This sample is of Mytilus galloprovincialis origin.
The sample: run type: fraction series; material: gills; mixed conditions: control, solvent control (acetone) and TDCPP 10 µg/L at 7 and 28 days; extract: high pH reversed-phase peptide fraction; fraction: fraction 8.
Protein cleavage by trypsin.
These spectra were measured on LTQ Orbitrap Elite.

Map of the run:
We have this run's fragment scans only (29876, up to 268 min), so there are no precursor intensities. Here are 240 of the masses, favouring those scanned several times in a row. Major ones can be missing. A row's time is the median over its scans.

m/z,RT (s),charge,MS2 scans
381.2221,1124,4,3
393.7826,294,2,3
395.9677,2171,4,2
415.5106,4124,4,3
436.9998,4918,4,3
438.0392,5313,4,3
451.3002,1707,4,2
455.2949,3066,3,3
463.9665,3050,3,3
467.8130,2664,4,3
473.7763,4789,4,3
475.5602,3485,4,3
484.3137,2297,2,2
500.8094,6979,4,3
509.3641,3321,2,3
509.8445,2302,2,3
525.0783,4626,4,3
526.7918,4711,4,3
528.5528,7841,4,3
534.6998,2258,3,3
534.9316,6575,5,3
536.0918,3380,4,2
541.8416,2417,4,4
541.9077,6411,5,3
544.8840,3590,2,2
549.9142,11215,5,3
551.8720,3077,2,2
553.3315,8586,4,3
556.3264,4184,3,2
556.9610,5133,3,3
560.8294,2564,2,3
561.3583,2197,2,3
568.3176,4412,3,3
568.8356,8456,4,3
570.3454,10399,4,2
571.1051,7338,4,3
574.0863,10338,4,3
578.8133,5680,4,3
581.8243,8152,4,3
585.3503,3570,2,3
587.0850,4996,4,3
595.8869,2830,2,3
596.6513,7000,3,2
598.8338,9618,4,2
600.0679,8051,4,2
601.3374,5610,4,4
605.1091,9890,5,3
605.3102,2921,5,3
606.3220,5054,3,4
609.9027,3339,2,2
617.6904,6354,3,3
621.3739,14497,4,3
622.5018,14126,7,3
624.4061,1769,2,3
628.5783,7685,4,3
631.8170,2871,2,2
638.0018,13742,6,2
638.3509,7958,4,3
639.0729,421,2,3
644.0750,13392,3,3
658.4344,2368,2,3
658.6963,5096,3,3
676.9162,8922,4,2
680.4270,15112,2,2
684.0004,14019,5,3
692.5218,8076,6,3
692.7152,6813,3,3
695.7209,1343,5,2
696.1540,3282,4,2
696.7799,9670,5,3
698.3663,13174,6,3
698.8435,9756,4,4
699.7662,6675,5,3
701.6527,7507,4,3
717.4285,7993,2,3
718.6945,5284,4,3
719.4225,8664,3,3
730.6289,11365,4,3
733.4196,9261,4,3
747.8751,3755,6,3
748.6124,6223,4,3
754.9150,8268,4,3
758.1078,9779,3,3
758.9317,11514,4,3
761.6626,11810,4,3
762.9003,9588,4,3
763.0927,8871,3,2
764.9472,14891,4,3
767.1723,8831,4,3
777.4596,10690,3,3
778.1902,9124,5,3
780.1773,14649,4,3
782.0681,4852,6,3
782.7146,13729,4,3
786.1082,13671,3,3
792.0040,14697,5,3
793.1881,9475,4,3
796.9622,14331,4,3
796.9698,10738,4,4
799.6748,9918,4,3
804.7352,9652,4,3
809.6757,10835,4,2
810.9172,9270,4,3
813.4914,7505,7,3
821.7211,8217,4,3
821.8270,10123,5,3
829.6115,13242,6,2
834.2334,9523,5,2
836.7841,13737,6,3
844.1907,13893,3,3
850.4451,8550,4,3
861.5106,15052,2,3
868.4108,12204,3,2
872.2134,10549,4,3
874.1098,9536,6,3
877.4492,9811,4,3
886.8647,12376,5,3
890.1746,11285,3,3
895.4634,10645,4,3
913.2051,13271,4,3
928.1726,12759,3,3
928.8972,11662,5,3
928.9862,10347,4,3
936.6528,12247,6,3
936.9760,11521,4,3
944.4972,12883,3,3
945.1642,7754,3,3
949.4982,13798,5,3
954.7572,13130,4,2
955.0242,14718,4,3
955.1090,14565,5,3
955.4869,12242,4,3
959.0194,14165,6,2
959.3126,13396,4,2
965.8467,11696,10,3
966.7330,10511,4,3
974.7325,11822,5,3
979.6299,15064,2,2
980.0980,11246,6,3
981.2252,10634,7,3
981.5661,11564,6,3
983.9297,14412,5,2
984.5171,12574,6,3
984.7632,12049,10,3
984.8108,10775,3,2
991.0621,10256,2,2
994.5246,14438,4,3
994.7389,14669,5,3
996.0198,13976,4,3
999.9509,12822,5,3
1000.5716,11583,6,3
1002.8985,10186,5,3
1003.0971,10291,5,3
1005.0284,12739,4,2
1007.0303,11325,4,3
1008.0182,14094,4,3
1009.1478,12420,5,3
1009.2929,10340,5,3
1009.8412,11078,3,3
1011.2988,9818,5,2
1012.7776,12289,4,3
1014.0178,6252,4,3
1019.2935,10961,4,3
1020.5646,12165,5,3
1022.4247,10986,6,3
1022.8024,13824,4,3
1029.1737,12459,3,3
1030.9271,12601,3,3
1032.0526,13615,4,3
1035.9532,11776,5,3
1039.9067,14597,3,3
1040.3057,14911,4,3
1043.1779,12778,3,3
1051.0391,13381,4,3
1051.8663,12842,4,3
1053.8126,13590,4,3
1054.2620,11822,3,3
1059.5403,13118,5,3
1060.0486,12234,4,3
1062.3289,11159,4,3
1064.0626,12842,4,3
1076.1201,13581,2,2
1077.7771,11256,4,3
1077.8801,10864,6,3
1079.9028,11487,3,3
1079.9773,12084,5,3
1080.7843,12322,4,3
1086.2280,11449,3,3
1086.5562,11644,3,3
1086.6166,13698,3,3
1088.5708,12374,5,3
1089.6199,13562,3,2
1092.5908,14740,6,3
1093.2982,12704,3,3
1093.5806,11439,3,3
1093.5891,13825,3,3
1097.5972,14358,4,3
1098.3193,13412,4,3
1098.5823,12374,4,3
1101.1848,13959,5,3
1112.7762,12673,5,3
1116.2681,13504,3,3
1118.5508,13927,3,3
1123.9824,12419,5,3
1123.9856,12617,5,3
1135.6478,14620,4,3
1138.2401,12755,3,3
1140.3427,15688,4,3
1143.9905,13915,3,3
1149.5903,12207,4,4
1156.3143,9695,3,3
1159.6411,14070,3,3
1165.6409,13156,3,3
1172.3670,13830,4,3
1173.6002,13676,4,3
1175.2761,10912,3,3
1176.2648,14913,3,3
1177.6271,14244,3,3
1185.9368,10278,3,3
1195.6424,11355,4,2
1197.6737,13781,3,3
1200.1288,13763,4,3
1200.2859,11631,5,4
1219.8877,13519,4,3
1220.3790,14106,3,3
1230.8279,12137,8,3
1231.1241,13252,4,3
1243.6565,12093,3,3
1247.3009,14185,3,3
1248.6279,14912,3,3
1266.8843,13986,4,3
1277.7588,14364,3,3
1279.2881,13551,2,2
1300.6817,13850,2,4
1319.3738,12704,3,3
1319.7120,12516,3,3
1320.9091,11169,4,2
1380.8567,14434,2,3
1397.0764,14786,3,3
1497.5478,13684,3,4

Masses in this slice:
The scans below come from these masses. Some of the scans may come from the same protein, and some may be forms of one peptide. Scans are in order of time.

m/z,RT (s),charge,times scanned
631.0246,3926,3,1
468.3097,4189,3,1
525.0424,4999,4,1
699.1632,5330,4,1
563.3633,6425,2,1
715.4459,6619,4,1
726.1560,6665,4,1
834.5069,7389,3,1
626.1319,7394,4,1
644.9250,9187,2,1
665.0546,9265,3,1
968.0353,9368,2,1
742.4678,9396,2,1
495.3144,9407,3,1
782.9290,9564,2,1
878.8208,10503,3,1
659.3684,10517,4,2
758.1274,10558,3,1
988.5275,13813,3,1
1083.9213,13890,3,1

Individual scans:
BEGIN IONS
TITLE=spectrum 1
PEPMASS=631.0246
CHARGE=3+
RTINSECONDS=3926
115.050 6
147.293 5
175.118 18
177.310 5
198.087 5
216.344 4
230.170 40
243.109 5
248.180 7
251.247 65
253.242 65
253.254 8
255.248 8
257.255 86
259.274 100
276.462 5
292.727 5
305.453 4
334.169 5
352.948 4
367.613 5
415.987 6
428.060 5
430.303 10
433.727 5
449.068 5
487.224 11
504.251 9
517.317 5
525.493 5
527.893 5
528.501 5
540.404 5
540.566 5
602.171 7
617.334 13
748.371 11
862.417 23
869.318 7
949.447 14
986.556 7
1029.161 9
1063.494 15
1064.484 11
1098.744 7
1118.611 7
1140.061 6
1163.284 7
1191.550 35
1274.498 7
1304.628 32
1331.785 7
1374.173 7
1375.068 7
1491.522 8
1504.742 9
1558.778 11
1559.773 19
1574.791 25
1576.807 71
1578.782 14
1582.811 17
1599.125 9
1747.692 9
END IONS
Proposed peptide: [TMT6plex]-K[TMT6plex]IQNSNMLNQSR
Probability: 0.99
Labelled peaks:
175.12  y1
504.25  y4
617.33  y5
748.37  y6
862.42  y7
949.45  y8
1063.49  y9
1191.55  y10
1304.63  y11
487.22  y4-17
230.17  tag ion

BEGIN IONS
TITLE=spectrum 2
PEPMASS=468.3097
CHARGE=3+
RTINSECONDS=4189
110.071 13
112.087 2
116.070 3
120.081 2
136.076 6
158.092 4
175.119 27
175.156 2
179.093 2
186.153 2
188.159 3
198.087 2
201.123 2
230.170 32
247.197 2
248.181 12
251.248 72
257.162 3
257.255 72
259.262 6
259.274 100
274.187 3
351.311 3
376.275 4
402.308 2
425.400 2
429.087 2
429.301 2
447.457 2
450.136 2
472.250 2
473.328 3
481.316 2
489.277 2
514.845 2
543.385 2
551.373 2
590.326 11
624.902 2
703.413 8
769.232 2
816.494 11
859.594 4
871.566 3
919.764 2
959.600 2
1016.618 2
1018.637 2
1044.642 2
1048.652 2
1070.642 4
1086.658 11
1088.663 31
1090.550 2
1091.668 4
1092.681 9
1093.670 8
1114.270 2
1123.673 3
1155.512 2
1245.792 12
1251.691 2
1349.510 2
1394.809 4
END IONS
Proposed peptide: [TMT6plex]-K[TMT6plex]LLTNTVR
Probability: 0.90
Labelled peaks:
175.12  y1
274.19  y2
489.28  y4
590.33  y5
703.41  y6
816.49  y7
514.85  b5^2+
158.09  y1-17
257.16  y2-17
472.25  y4-17
112.09  Imm-R-17
230.17  tag ion

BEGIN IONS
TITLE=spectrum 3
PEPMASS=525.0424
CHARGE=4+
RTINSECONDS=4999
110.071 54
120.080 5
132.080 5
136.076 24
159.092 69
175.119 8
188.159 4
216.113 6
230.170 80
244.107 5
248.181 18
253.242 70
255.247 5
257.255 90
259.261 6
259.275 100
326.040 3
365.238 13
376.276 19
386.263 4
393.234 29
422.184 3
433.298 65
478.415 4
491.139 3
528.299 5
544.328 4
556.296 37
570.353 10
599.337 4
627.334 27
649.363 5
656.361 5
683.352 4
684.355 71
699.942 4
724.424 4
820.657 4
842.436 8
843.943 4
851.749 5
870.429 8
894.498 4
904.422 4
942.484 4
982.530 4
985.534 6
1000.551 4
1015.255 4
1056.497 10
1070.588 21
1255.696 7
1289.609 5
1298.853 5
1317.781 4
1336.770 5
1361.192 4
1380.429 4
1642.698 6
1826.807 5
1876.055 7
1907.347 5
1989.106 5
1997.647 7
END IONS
Proposed peptide: [TMT6plex]-YYAGWADK[TMT6plex]NHGK[TMT6plex]
Probability: 0.99
Labelled peaks:
376.28  y1
433.30  y2
570.35  y3
393.23  b1
556.30  b2
627.33  b3
684.36  b4
870.43  b5
1056.50  b7
365.24  a1
528.30  a2
599.34  a3
656.36  a4
842.44  a5
216.11  internal GW-28
244.11  internal GW
544.33  internal ADK[TMT6plex]
110.07  Imm-H
136.08  Imm-Y
159.09  Imm-W
230.17  tag ion

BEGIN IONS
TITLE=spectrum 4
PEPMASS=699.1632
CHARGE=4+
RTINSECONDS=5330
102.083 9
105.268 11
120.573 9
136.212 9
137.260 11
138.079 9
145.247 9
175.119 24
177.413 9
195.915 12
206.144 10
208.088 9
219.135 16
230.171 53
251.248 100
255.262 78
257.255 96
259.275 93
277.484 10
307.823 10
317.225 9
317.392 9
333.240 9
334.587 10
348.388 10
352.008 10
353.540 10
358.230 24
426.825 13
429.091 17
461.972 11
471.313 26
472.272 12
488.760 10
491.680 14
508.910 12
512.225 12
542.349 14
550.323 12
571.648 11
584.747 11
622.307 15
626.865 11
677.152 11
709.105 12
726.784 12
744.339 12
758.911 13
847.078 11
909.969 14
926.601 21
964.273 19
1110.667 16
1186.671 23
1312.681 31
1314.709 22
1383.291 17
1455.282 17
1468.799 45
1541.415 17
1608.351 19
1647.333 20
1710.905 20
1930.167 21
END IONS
Proposed peptide: [TMT6plex]-QIAAK[TMT6plex]INQPGQGGGDTGPLK[TMT6plex]R
Probability: 0.90
Labelled peaks:
175.12  y1
1186.67  y10
1468.80  y13
1710.91  y15
358.23  b1
471.31  b2
542.35  b3
230.17  tag ion

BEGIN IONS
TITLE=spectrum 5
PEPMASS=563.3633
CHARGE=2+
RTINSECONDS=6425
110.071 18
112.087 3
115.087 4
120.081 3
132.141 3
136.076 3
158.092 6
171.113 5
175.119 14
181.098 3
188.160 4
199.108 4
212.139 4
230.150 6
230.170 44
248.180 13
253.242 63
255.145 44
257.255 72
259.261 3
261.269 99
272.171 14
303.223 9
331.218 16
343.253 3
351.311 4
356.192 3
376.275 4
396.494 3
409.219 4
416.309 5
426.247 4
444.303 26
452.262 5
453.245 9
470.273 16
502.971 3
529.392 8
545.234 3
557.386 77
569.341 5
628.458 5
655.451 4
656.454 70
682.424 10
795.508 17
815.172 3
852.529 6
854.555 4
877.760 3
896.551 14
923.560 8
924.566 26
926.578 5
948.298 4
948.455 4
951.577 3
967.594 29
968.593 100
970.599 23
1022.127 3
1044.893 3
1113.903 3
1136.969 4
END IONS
Proposed peptide: [TMT6plex]-TLLVPTPR
Probability: 0.99
Labelled peaks:
175.12  y1
272.17  y2
470.27  y4
569.34  y5
682.42  y6
795.51  y7
331.22  b1
444.30  b2
557.39  b3
656.45  b4
854.56  b6
158.09  y1-17
255.15  y2-17
356.19  y3-17
452.26  y4-18
453.25  y4-17
303.22  a1
416.31  a2
529.39  a3
628.46  a4
112.09  Imm-R-17
230.17  tag ion

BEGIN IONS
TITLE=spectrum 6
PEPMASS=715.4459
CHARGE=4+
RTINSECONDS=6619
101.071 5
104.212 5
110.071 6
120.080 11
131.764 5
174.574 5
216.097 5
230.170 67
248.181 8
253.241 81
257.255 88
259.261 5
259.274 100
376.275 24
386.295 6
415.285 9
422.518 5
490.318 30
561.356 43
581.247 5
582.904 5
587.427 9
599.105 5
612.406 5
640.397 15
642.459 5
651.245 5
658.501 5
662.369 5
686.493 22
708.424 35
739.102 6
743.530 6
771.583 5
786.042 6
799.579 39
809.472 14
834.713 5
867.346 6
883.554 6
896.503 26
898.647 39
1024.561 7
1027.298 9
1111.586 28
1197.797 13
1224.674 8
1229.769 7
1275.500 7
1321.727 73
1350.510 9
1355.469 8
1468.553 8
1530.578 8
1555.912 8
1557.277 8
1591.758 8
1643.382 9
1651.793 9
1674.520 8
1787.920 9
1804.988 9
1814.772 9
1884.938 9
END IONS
Proposed peptide: [TMT6plex]-K[TMT6plex]VIVPQGK[TMT6plex]PISQSTFANK[TMT6plex]
Probability: 0.99
Labelled peaks:
376.28  y1
490.32  y2
561.36  y3
708.42  y4
809.47  y5
896.50  y6
1024.56  y7
1111.59  y8
1224.67  y9
1321.73  y10
587.43  b1
686.49  b2
799.58  b3
898.65  b4
612.41  b11^3+
658.50  a2
771.58  a3
640.40  internal PQGK[TMT6plex]
101.07  Imm-Q
120.08  Imm-F
230.17  tag ion

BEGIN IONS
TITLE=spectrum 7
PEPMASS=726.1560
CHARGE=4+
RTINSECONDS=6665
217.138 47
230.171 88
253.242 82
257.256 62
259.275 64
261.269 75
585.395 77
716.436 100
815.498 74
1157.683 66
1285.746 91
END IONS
Proposed peptide: AGVK[TMT6plex]MVMIQDSNIQTANEK[TMT6plex]PLR
Probability: 0.60
Also possible: none of these 0.40
Labelled peaks:
1157.68  y8
1285.75  y9
585.40  b4
716.44  b5
815.50  b6
230.17  tag ion

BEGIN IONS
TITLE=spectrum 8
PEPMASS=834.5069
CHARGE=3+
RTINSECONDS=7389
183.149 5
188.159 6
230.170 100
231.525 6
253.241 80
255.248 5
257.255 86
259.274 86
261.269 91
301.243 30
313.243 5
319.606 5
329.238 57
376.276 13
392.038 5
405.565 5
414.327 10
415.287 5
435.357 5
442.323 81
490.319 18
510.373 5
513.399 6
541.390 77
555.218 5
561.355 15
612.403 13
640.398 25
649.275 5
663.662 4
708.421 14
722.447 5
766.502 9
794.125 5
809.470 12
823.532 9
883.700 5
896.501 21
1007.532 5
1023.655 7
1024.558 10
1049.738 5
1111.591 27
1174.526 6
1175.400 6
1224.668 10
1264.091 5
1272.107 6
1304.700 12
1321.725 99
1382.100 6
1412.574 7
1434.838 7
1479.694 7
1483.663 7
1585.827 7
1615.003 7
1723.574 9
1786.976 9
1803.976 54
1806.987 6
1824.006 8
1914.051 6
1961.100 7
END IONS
Against scan 6, the neutral mass is about 357.26 Da lighter. Recurring here: that scan's y3, y4, y5, y6, y7, y8, y9 and y10. Shifted by that mass: scan 6's b2 to 329.24 (b1 here), b3 to 442.32 (b2 here), b4 to 541.39 (b3 here).
Proposed peptide: [TMT6plex]-VIVPQGK[TMT6plex]PISQSTFANK[TMT6plex]
Probability: 0.99
Labelled peaks:
376.28  y1
490.32  y2
561.36  y3
708.42  y4
809.47  y5
896.50  y6
1024.56  y7
1111.59  y8
1224.67  y9
1321.73  y10
1961.10  y14
329.24  b1
442.32  b2
541.39  b3
766.50  b5
823.53  b6
1007.53  y7-17
1304.70  y10-17
301.24  a1
414.33  a2
513.40  a3
415.29  internal GK[TMT6plex]
640.40  internal PQGK[TMT6plex]
230.17  tag ion

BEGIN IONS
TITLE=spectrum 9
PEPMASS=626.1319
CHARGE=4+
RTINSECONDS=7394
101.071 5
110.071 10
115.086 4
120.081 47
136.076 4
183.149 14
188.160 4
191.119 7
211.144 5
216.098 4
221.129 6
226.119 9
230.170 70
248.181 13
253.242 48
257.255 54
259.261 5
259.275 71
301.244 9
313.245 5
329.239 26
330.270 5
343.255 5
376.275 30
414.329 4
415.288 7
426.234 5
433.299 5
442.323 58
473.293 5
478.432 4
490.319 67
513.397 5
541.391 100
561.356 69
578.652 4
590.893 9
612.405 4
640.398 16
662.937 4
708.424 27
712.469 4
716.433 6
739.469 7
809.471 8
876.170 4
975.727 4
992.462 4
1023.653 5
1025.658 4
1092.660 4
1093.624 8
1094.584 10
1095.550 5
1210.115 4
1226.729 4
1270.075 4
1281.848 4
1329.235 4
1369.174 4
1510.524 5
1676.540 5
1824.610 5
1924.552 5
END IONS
The same neutral mass as scan 8, in a different charge state and at about the same time. The peaks in common include that scan's b1, b2, b3, y1, y2, y3, y4 and y5.
Proposed peptide: [TMT6plex]-VIVPQGK[TMT6plex]PISQSTFANK[TMT6plex]
Probability: 0.99
Labelled peaks:
376.28  y1
490.32  y2
561.36  y3
708.42  y4
809.47  y5
329.24  b1
442.32  b2
541.39  b3
590.89  b7^2+
473.29  y2-17
301.24  a1
414.33  a2
513.40  a3
183.15  internal PI-28
211.14  internal PI
216.10  internal SQ
226.12  internal PQ
415.29  internal GK[TMT6plex]
426.23  internal PISQ
640.40  internal PQGK[TMT6plex]
101.07  Imm-Q
120.08  Imm-F
230.17  tag ion

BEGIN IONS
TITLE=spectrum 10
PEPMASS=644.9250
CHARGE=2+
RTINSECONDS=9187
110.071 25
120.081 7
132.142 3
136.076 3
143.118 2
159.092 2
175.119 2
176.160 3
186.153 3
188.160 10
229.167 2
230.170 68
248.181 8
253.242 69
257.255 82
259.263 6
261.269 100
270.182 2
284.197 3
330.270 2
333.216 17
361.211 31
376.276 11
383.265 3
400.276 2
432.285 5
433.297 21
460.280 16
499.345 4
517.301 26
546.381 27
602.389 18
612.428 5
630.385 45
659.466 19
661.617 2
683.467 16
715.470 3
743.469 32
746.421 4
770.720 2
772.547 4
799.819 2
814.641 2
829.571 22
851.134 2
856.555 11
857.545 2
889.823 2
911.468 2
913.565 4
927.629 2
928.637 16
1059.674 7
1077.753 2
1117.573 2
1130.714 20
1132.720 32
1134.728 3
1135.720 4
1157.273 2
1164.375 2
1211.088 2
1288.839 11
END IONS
Proposed peptide: [TMT6plex]-MVGLIIGK[TMT6plex]
Probability: 0.99
Labelled peaks:
376.28  y1
433.30  y2
546.38  y3
659.47  y4
772.55  y5
829.57  y6
928.64  y7
361.21  b1
460.28  b2
517.30  b3
630.39  b4
743.47  b5
856.56  b6
333.22  a1
432.29  a2
602.39  a4
715.47  a5
1288.84  precursor
270.18  internal VGL
284.20  internal GLI
383.27  internal VGLI
230.17  tag ion

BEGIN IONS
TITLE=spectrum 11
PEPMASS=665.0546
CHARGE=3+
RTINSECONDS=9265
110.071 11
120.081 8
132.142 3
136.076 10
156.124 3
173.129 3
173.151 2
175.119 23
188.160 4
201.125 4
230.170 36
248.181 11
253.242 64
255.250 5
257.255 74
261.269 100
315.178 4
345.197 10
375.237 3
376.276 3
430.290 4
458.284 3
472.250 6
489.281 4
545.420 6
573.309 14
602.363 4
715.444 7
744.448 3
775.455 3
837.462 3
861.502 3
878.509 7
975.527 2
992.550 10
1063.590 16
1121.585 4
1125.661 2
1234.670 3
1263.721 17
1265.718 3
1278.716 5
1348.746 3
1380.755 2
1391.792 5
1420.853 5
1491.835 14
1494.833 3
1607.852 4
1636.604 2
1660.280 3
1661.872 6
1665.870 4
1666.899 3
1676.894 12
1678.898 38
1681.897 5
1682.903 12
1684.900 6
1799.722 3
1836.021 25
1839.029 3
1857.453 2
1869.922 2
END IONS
Proposed peptide: [TMT6plex]-DLDK[TMT6plex]ANYLINSLR
Probability: 0.99
Labelled peaks:
175.12  y1
375.24  y3
489.28  y4
602.36  y5
715.44  y6
878.51  y7
992.55  y8
1063.59  y9
1420.85  y10
345.20  b1
458.28  b2
573.31  b3
1278.72  b7
1391.79  b8
472.25  y4-17
975.53  y8-17
430.29  a2
136.08  Imm-Y
230.17  tag ion

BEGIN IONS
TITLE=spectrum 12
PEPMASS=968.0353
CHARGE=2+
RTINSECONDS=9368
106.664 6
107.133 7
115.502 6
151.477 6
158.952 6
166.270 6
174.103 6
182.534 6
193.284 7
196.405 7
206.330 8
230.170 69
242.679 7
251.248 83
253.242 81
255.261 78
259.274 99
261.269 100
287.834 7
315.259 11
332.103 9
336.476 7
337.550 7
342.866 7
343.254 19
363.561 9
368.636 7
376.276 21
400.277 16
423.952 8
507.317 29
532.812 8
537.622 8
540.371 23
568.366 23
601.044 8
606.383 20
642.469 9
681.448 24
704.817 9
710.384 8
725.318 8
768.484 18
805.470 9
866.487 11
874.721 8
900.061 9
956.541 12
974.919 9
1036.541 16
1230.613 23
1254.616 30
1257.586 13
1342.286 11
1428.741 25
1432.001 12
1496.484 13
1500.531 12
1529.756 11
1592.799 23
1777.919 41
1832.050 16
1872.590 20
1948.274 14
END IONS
Proposed peptide: [TMT6plex]-LGPALSMGNC[Carbamidomethyl]VVMK[TMT6plex]
Probability: 0.99
Labelled peaks:
376.28  y1
507.32  y2
606.38  y3
1036.54  y7
1254.62  y9
1592.80  y13
343.25  b1
400.28  b2
568.37  b4
681.45  b5
768.48  b6
956.54  b8
1230.61  b10
1428.74  b12
315.26  a1
540.37  a4
332.10  internal GNC[Carbamidomethyl]
230.17  tag ion

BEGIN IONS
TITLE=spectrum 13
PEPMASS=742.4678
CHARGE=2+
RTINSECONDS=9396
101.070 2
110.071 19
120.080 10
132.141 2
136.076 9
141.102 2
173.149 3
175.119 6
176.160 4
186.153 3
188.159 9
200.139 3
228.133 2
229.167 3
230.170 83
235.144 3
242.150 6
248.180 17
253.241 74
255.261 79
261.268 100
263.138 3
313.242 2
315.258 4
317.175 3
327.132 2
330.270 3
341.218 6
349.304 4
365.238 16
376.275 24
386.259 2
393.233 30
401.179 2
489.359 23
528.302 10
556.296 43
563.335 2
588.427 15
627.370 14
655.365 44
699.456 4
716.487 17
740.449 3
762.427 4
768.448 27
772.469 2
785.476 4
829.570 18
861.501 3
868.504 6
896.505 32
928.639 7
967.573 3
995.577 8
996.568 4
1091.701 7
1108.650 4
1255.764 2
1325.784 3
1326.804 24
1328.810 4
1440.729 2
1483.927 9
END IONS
Proposed peptide: [TMT6plex]-YYVIQVLK[TMT6plex]
Probability: 0.99
Labelled peaks:
376.28  y1
489.36  y2
588.43  y3
716.49  y4
829.57  y5
928.64  y6
1091.70  y7
393.23  b1
556.30  b2
655.37  b3
768.45  b4
896.51  b5
995.58  b6
1108.65  b7
699.46  y4-17
365.24  a1
528.30  a2
627.37  a3
740.45  a4
967.57  a6
1483.93  precursor
341.22  internal VIQ
101.07  Imm-Q
136.08  Imm-Y
230.17  tag ion

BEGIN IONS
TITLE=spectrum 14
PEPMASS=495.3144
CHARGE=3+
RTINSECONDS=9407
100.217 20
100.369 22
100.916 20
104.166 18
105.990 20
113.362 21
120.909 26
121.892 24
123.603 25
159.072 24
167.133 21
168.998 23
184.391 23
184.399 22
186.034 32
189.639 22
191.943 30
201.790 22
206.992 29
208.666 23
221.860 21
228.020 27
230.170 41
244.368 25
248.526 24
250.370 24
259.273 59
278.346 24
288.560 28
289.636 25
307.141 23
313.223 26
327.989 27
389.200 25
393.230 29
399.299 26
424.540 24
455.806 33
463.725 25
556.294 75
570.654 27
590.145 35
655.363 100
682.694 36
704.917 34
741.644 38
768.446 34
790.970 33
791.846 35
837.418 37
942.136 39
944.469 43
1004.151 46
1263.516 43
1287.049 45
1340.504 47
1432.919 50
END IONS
Same neutral mass as scan 13, at another charge and at about the same time. Recurring here: scan 13's b1, b2, b3 and b4.
Proposed peptide: [TMT6plex]-YYVIQVLK[TMT6plex]
Probability: 0.80
Also possible: none of these 0.20
Labelled peaks:
393.23  b1
556.29  b2
655.36  b3
768.45  b4
230.17  tag ion

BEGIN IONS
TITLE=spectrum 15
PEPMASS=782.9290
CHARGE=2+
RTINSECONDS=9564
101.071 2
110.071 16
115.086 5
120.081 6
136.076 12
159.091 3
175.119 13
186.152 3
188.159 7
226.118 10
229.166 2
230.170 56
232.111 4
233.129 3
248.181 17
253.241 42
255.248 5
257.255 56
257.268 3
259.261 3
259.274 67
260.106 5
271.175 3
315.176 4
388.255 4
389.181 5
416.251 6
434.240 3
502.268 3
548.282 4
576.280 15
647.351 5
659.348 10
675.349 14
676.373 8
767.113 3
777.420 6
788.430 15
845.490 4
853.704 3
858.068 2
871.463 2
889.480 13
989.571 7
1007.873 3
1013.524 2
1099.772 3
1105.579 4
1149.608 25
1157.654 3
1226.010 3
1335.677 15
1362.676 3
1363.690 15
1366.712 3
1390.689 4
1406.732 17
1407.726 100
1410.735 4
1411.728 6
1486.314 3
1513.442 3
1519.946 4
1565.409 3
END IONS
Proposed peptide: [TMT6plex]-WC[Carbamidomethyl]VLTPQYLR
Probability: 0.99
Labelled peaks:
175.12  y1
676.37  y5
777.42  y6
989.57  y8
1149.61  y9
416.25  b1
576.28  b2
675.35  b3
788.43  b4
889.48  b5
271.18  y2-17
434.24  y3-17
659.35  y5-17
871.46  b5-18
388.26  a1
548.28  a2
647.35  a3
389.18  internal PQY
502.27  internal PQYL
101.07  Imm-Q
136.08  Imm-Y
159.09  Imm-W
230.17  tag ion

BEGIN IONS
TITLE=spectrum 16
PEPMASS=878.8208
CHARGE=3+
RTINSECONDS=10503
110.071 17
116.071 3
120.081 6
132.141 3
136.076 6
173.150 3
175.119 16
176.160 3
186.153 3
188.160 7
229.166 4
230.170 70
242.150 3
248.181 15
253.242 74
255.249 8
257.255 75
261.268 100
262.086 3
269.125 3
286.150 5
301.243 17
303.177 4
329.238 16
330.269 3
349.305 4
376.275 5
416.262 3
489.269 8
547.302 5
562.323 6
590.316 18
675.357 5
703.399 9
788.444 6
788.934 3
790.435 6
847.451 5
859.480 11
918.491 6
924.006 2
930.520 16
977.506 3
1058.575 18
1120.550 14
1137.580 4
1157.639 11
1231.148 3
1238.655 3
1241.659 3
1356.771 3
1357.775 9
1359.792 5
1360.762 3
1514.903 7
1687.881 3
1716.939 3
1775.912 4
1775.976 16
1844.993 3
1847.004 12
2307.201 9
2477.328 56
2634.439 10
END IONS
Proposed peptide: [TMT6plex]-VC[Carbamidomethyl]TISGASDK[TMT6plex]VQAAIQMIQR
Probability: 0.99
Labelled peaks:
175.12  y1
303.18  y2
416.26  y3
547.30  y4
675.36  y5
788.44  y6
859.48  y7
930.52  y8
1058.58  y9
1157.64  y10
1514.90  y11
329.24  b1
489.27  b2
590.32  b3
703.40  b4
790.44  b5
847.45  b6
918.49  b7
1120.55  b9
788.93  b11^2+
1775.98  b13
1847.00  b14
924.01  b14^2+
286.15  y2-17
301.24  a1
562.32  a3
2634.44  precursor
230.17  tag ion

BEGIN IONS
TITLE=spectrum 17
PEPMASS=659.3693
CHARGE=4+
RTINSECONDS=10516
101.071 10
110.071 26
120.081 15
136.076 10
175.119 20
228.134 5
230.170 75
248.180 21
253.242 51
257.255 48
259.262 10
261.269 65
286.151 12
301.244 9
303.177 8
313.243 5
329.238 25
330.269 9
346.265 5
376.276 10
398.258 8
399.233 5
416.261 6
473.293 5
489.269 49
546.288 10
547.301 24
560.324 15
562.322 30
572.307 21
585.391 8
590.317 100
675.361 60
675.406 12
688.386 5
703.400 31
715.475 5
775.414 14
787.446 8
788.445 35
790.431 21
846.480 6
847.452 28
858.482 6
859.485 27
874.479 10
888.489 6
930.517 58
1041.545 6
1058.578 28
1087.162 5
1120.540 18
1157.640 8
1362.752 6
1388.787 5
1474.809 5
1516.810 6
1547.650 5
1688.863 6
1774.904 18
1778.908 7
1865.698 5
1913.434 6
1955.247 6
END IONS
The same neutral mass as scan 16, in a different charge state and at about the same time. Recurring here: that scan's y3, y4, y5, y6, y7, y8, y9 and y10.
Proposed peptide: [TMT6plex]-VC[Carbamidomethyl]TISGASDK[TMT6plex]VQAAIQMIQR
Probability: 0.99
Labelled peaks:
175.12  y1
303.18  y2
416.26  y3
547.30  y4
675.36  y5
788.45  y6
859.49  y7
930.52  y8
1058.58  y9
1157.64  y10
329.24  b1
489.27  b2
590.32  b3
703.40  b4
790.43  b5
847.45  b6
1120.54  b9
888.49  b13^2+
286.15  y2-17
399.23  y3-17
1041.55  y9-17
572.31  b3-18
301.24  a1
562.32  a3
675.41  a4
228.13  internal VQ
473.29  internal DK[TMT6plex]
560.32  internal SDK[TMT6plex]
585.39  internal K[TMT6plex]VQ
101.07  Imm-Q
230.17  tag ion

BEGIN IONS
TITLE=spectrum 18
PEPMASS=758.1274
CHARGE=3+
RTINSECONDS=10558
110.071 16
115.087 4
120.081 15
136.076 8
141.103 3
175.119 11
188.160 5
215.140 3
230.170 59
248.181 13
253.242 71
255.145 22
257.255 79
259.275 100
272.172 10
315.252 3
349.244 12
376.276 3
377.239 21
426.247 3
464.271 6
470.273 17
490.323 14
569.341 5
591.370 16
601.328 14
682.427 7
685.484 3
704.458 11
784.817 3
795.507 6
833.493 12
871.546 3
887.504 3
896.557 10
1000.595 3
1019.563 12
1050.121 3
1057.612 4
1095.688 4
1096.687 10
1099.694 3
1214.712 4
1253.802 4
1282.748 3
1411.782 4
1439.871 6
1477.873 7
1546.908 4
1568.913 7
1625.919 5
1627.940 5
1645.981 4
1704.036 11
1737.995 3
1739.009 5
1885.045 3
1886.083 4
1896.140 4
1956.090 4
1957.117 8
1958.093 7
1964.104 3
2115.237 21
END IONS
Compared with scan 5, the neutral mass is about 1146.65 Da heavier. Shared peaks include that scan's y1, y2, y4, y5, y6 and y7. Moved by the same mass: that scan's b1 to 1477.87 (b9 here), b3 to 1704.04 (b11 here).
Proposed peptide: [TMT6plex]-FLTLEADK[TMT6plex]TLLVPTPR
Probability: 0.99
Labelled peaks:
175.12  y1
272.17  y2
470.27  y4
569.34  y5
682.43  y6
795.51  y7
896.56  y8
1439.87  y11
1568.91  y12
1896.14  y15
377.24  b1
490.32  b2
591.37  b3
704.46  b4
833.49  b5
1019.56  b7
1477.87  b9
1704.04  b11
255.15  y2-17
349.24  a1
685.48  internal K[TMT6plex]TLL
120.08  Imm-F
230.17  tag ion

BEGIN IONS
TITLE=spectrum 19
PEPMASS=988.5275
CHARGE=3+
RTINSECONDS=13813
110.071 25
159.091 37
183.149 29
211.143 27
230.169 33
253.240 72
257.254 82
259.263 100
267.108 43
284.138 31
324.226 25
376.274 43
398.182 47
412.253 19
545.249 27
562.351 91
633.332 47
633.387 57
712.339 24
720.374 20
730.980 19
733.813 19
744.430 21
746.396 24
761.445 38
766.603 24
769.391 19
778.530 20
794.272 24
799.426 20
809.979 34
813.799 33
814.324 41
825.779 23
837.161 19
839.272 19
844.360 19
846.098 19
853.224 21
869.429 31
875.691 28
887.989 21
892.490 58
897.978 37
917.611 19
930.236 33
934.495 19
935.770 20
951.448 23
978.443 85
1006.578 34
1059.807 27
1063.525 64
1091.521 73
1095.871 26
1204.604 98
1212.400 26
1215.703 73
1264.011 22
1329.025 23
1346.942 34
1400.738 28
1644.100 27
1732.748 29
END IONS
Proposed peptide: HEPVGIC[Carbamidomethyl]GQIIPWNFPLLMQAWK[TMT6plex]
Probability: 0.99
Labelled peaks:
376.27  y1
562.35  y2
633.39  y3
761.45  y4
892.49  y5
1215.70  y8
267.11  b2
633.33  b6
978.44  b9
1091.52  b10
1204.60  b11
1063.53  a10
324.23  internal IIP
398.18  internal PWN
412.25  internal GQII
545.25  internal PWNF
110.07  Imm-H
159.09  Imm-W
230.17  tag ion

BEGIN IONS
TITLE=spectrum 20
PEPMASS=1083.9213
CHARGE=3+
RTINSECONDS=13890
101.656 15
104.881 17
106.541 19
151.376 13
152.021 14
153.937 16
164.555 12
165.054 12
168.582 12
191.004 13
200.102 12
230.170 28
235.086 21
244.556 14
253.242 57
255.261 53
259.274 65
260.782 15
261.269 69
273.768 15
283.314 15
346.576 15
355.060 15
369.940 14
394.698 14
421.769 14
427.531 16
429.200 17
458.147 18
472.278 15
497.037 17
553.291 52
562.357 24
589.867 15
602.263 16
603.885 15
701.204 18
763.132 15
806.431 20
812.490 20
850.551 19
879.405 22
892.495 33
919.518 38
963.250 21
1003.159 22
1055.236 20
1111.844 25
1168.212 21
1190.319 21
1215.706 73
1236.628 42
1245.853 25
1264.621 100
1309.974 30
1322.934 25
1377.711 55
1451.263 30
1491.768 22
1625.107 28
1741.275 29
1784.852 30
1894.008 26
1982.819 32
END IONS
Proposed peptide: [TMT6plex]-H[Carbamidomethyl]EPVGIC[Carbamidomethyl]GQIIPWNFPLLMQAWK[TMT6plex]
Probability: 0.35
Also possible: none of these 0.65
Labelled peaks:
562.36  y2
892.50  y5
1215.71  y8
553.29  b2
806.43  b5
919.52  b6
1264.62  b9
1377.71  b10
1236.63  b19-17^2+
230.17  tag ion

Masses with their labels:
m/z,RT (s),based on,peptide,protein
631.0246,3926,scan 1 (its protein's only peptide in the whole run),[TMT6plex]-K[TMT6plex]IQNSNMLNQSR,V-type H+-transporting ATPase subunit E (A0A8B6C2G0) (rests on one peptide)
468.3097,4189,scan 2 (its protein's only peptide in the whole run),[TMT6plex]-K[TMT6plex]LLTNTVR,Glycine C-acetyltransferase (A0A8B6GJF2) (rests on one peptide)
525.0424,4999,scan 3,[TMT6plex]-YYAGWADK[TMT6plex]NHGK[TMT6plex],aldehyde dehydrogenase (NAD(+)) (A0A8B6CHV9)
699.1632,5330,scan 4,[TMT6plex]-QIAAK[TMT6plex]INQPGQGGGDTGPLK[TMT6plex]R,Far upstream element-binding protein (A0A8B6FWW3)
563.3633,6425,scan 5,[TMT6plex]-TLLVPTPR,Methenyltetrahydrofolate synthase domain-containing protein (A0A8B6HRA5)
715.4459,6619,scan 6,[TMT6plex]-K[TMT6plex]VIVPQGK[TMT6plex]PISQSTFANK[TMT6plex],Poly [ADP-ribose] polymerase (A0A8B6CNC1)
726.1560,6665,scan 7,AGVK[TMT6plex]MVMIQDSNIQTANEK[TMT6plex]PLR (uncertain),"Far upstream element-binding protein (A0A8B6FWW3), if the peptide is right"
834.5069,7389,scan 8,[TMT6plex]-VIVPQGK[TMT6plex]PISQSTFANK[TMT6plex],Poly [ADP-ribose] polymerase (A0A8B6CNC1)
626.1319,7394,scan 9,[TMT6plex]-VIVPQGK[TMT6plex]PISQSTFANK[TMT6plex],Poly [ADP-ribose] polymerase (A0A8B6CNC1)
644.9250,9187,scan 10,[TMT6plex]-MVGLIIGK[TMT6plex],Far upstream element-binding protein (A0A8B6FWW3)
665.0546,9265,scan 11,[TMT6plex]-DLDK[TMT6plex]ANYLINSLR,aldehyde dehydrogenase (NAD(+)) (A0A8B6CHV9)
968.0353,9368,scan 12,[TMT6plex]-LGPALSMGNC[Carbamidomethyl]VVMK[TMT6plex],aldehyde dehydrogenase (NAD(+)) (A0A8B6CHV9)
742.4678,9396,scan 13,[TMT6plex]-YYVIQVLK[TMT6plex],Poly [ADP-ribose] polymerase (A0A8B6CNC1)
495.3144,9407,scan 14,[TMT6plex]-YYVIQVLK[TMT6plex] (uncertain),"Poly [ADP-ribose] polymerase (A0A8B6CNC1), if the peptide is right"
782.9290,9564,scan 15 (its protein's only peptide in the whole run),[TMT6plex]-WC[Carbamidomethyl]VLTPQYLR,a variant or close relative of Switch-associated protein 70 (A0A8B6D599) (rests on one peptide)
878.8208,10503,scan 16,[TMT6plex]-VC[Carbamidomethyl]TISGASDK[TMT6plex]VQAAIQMIQR,Far upstream element-binding protein (A0A8B6FWW3)
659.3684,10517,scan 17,[TMT6plex]-VC[Carbamidomethyl]TISGASDK[TMT6plex]VQAAIQMIQR,Far upstream element-binding protein (A0A8B6FWW3)
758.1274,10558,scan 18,[TMT6plex]-FLTLEADK[TMT6plex]TLLVPTPR,Methenyltetrahydrofolate synthase domain-containing protein (A0A8B6HRA5)
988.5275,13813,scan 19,HEPVGIC[Carbamidomethyl]GQIIPWNFPLLMQAWK[TMT6plex],aldehyde dehydrogenase (NAD(+)) (A0A8B6CHV9)
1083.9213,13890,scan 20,[TMT6plex]-H[Carbamidomethyl]EPVGIC[Carbamidomethyl]GQIIPWNFPLLMQAWK[TMT6plex] (only a guess),"aldehyde dehydrogenase (NAD(+)) (A0A8B6CHV9), if the peptide is right"

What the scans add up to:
- Scans 3, 11, 12 and 19: 4 peptides of aldehyde dehydrogenase (NAD(+)) (MGAL_10B044664, A0A8B6CHV9). These scans cover residues 1-12, 26-62 and 293-305 of its 358 residues. Scan 20 may belong here too.
- Scans 4, 10, 16 and 17: 3 peptides of Far upstream element-binding protein (MGAL_10B027877, A0A8B6FWW3). These scans cover residues 25-45, 123-130 and 347-366 of its 727 residues. Scan 7 may belong here too.
- Scans 5 and 18: 2 peptides of Methenyltetrahydrofolate synthase domain-containing protein (MGAL_10B085656, A0A8B6HRA5). These scans cover residues 84-99 of its 542 residues.
- Scans 6, 8, 9 and 13: 3 peptides of Poly [ADP-ribose] polymerase (MGAL_10B072802, A0A8B6CNC1). These scans cover residues 82-89 and 485-502 of its 528 residues. Scan 14 may belong here too.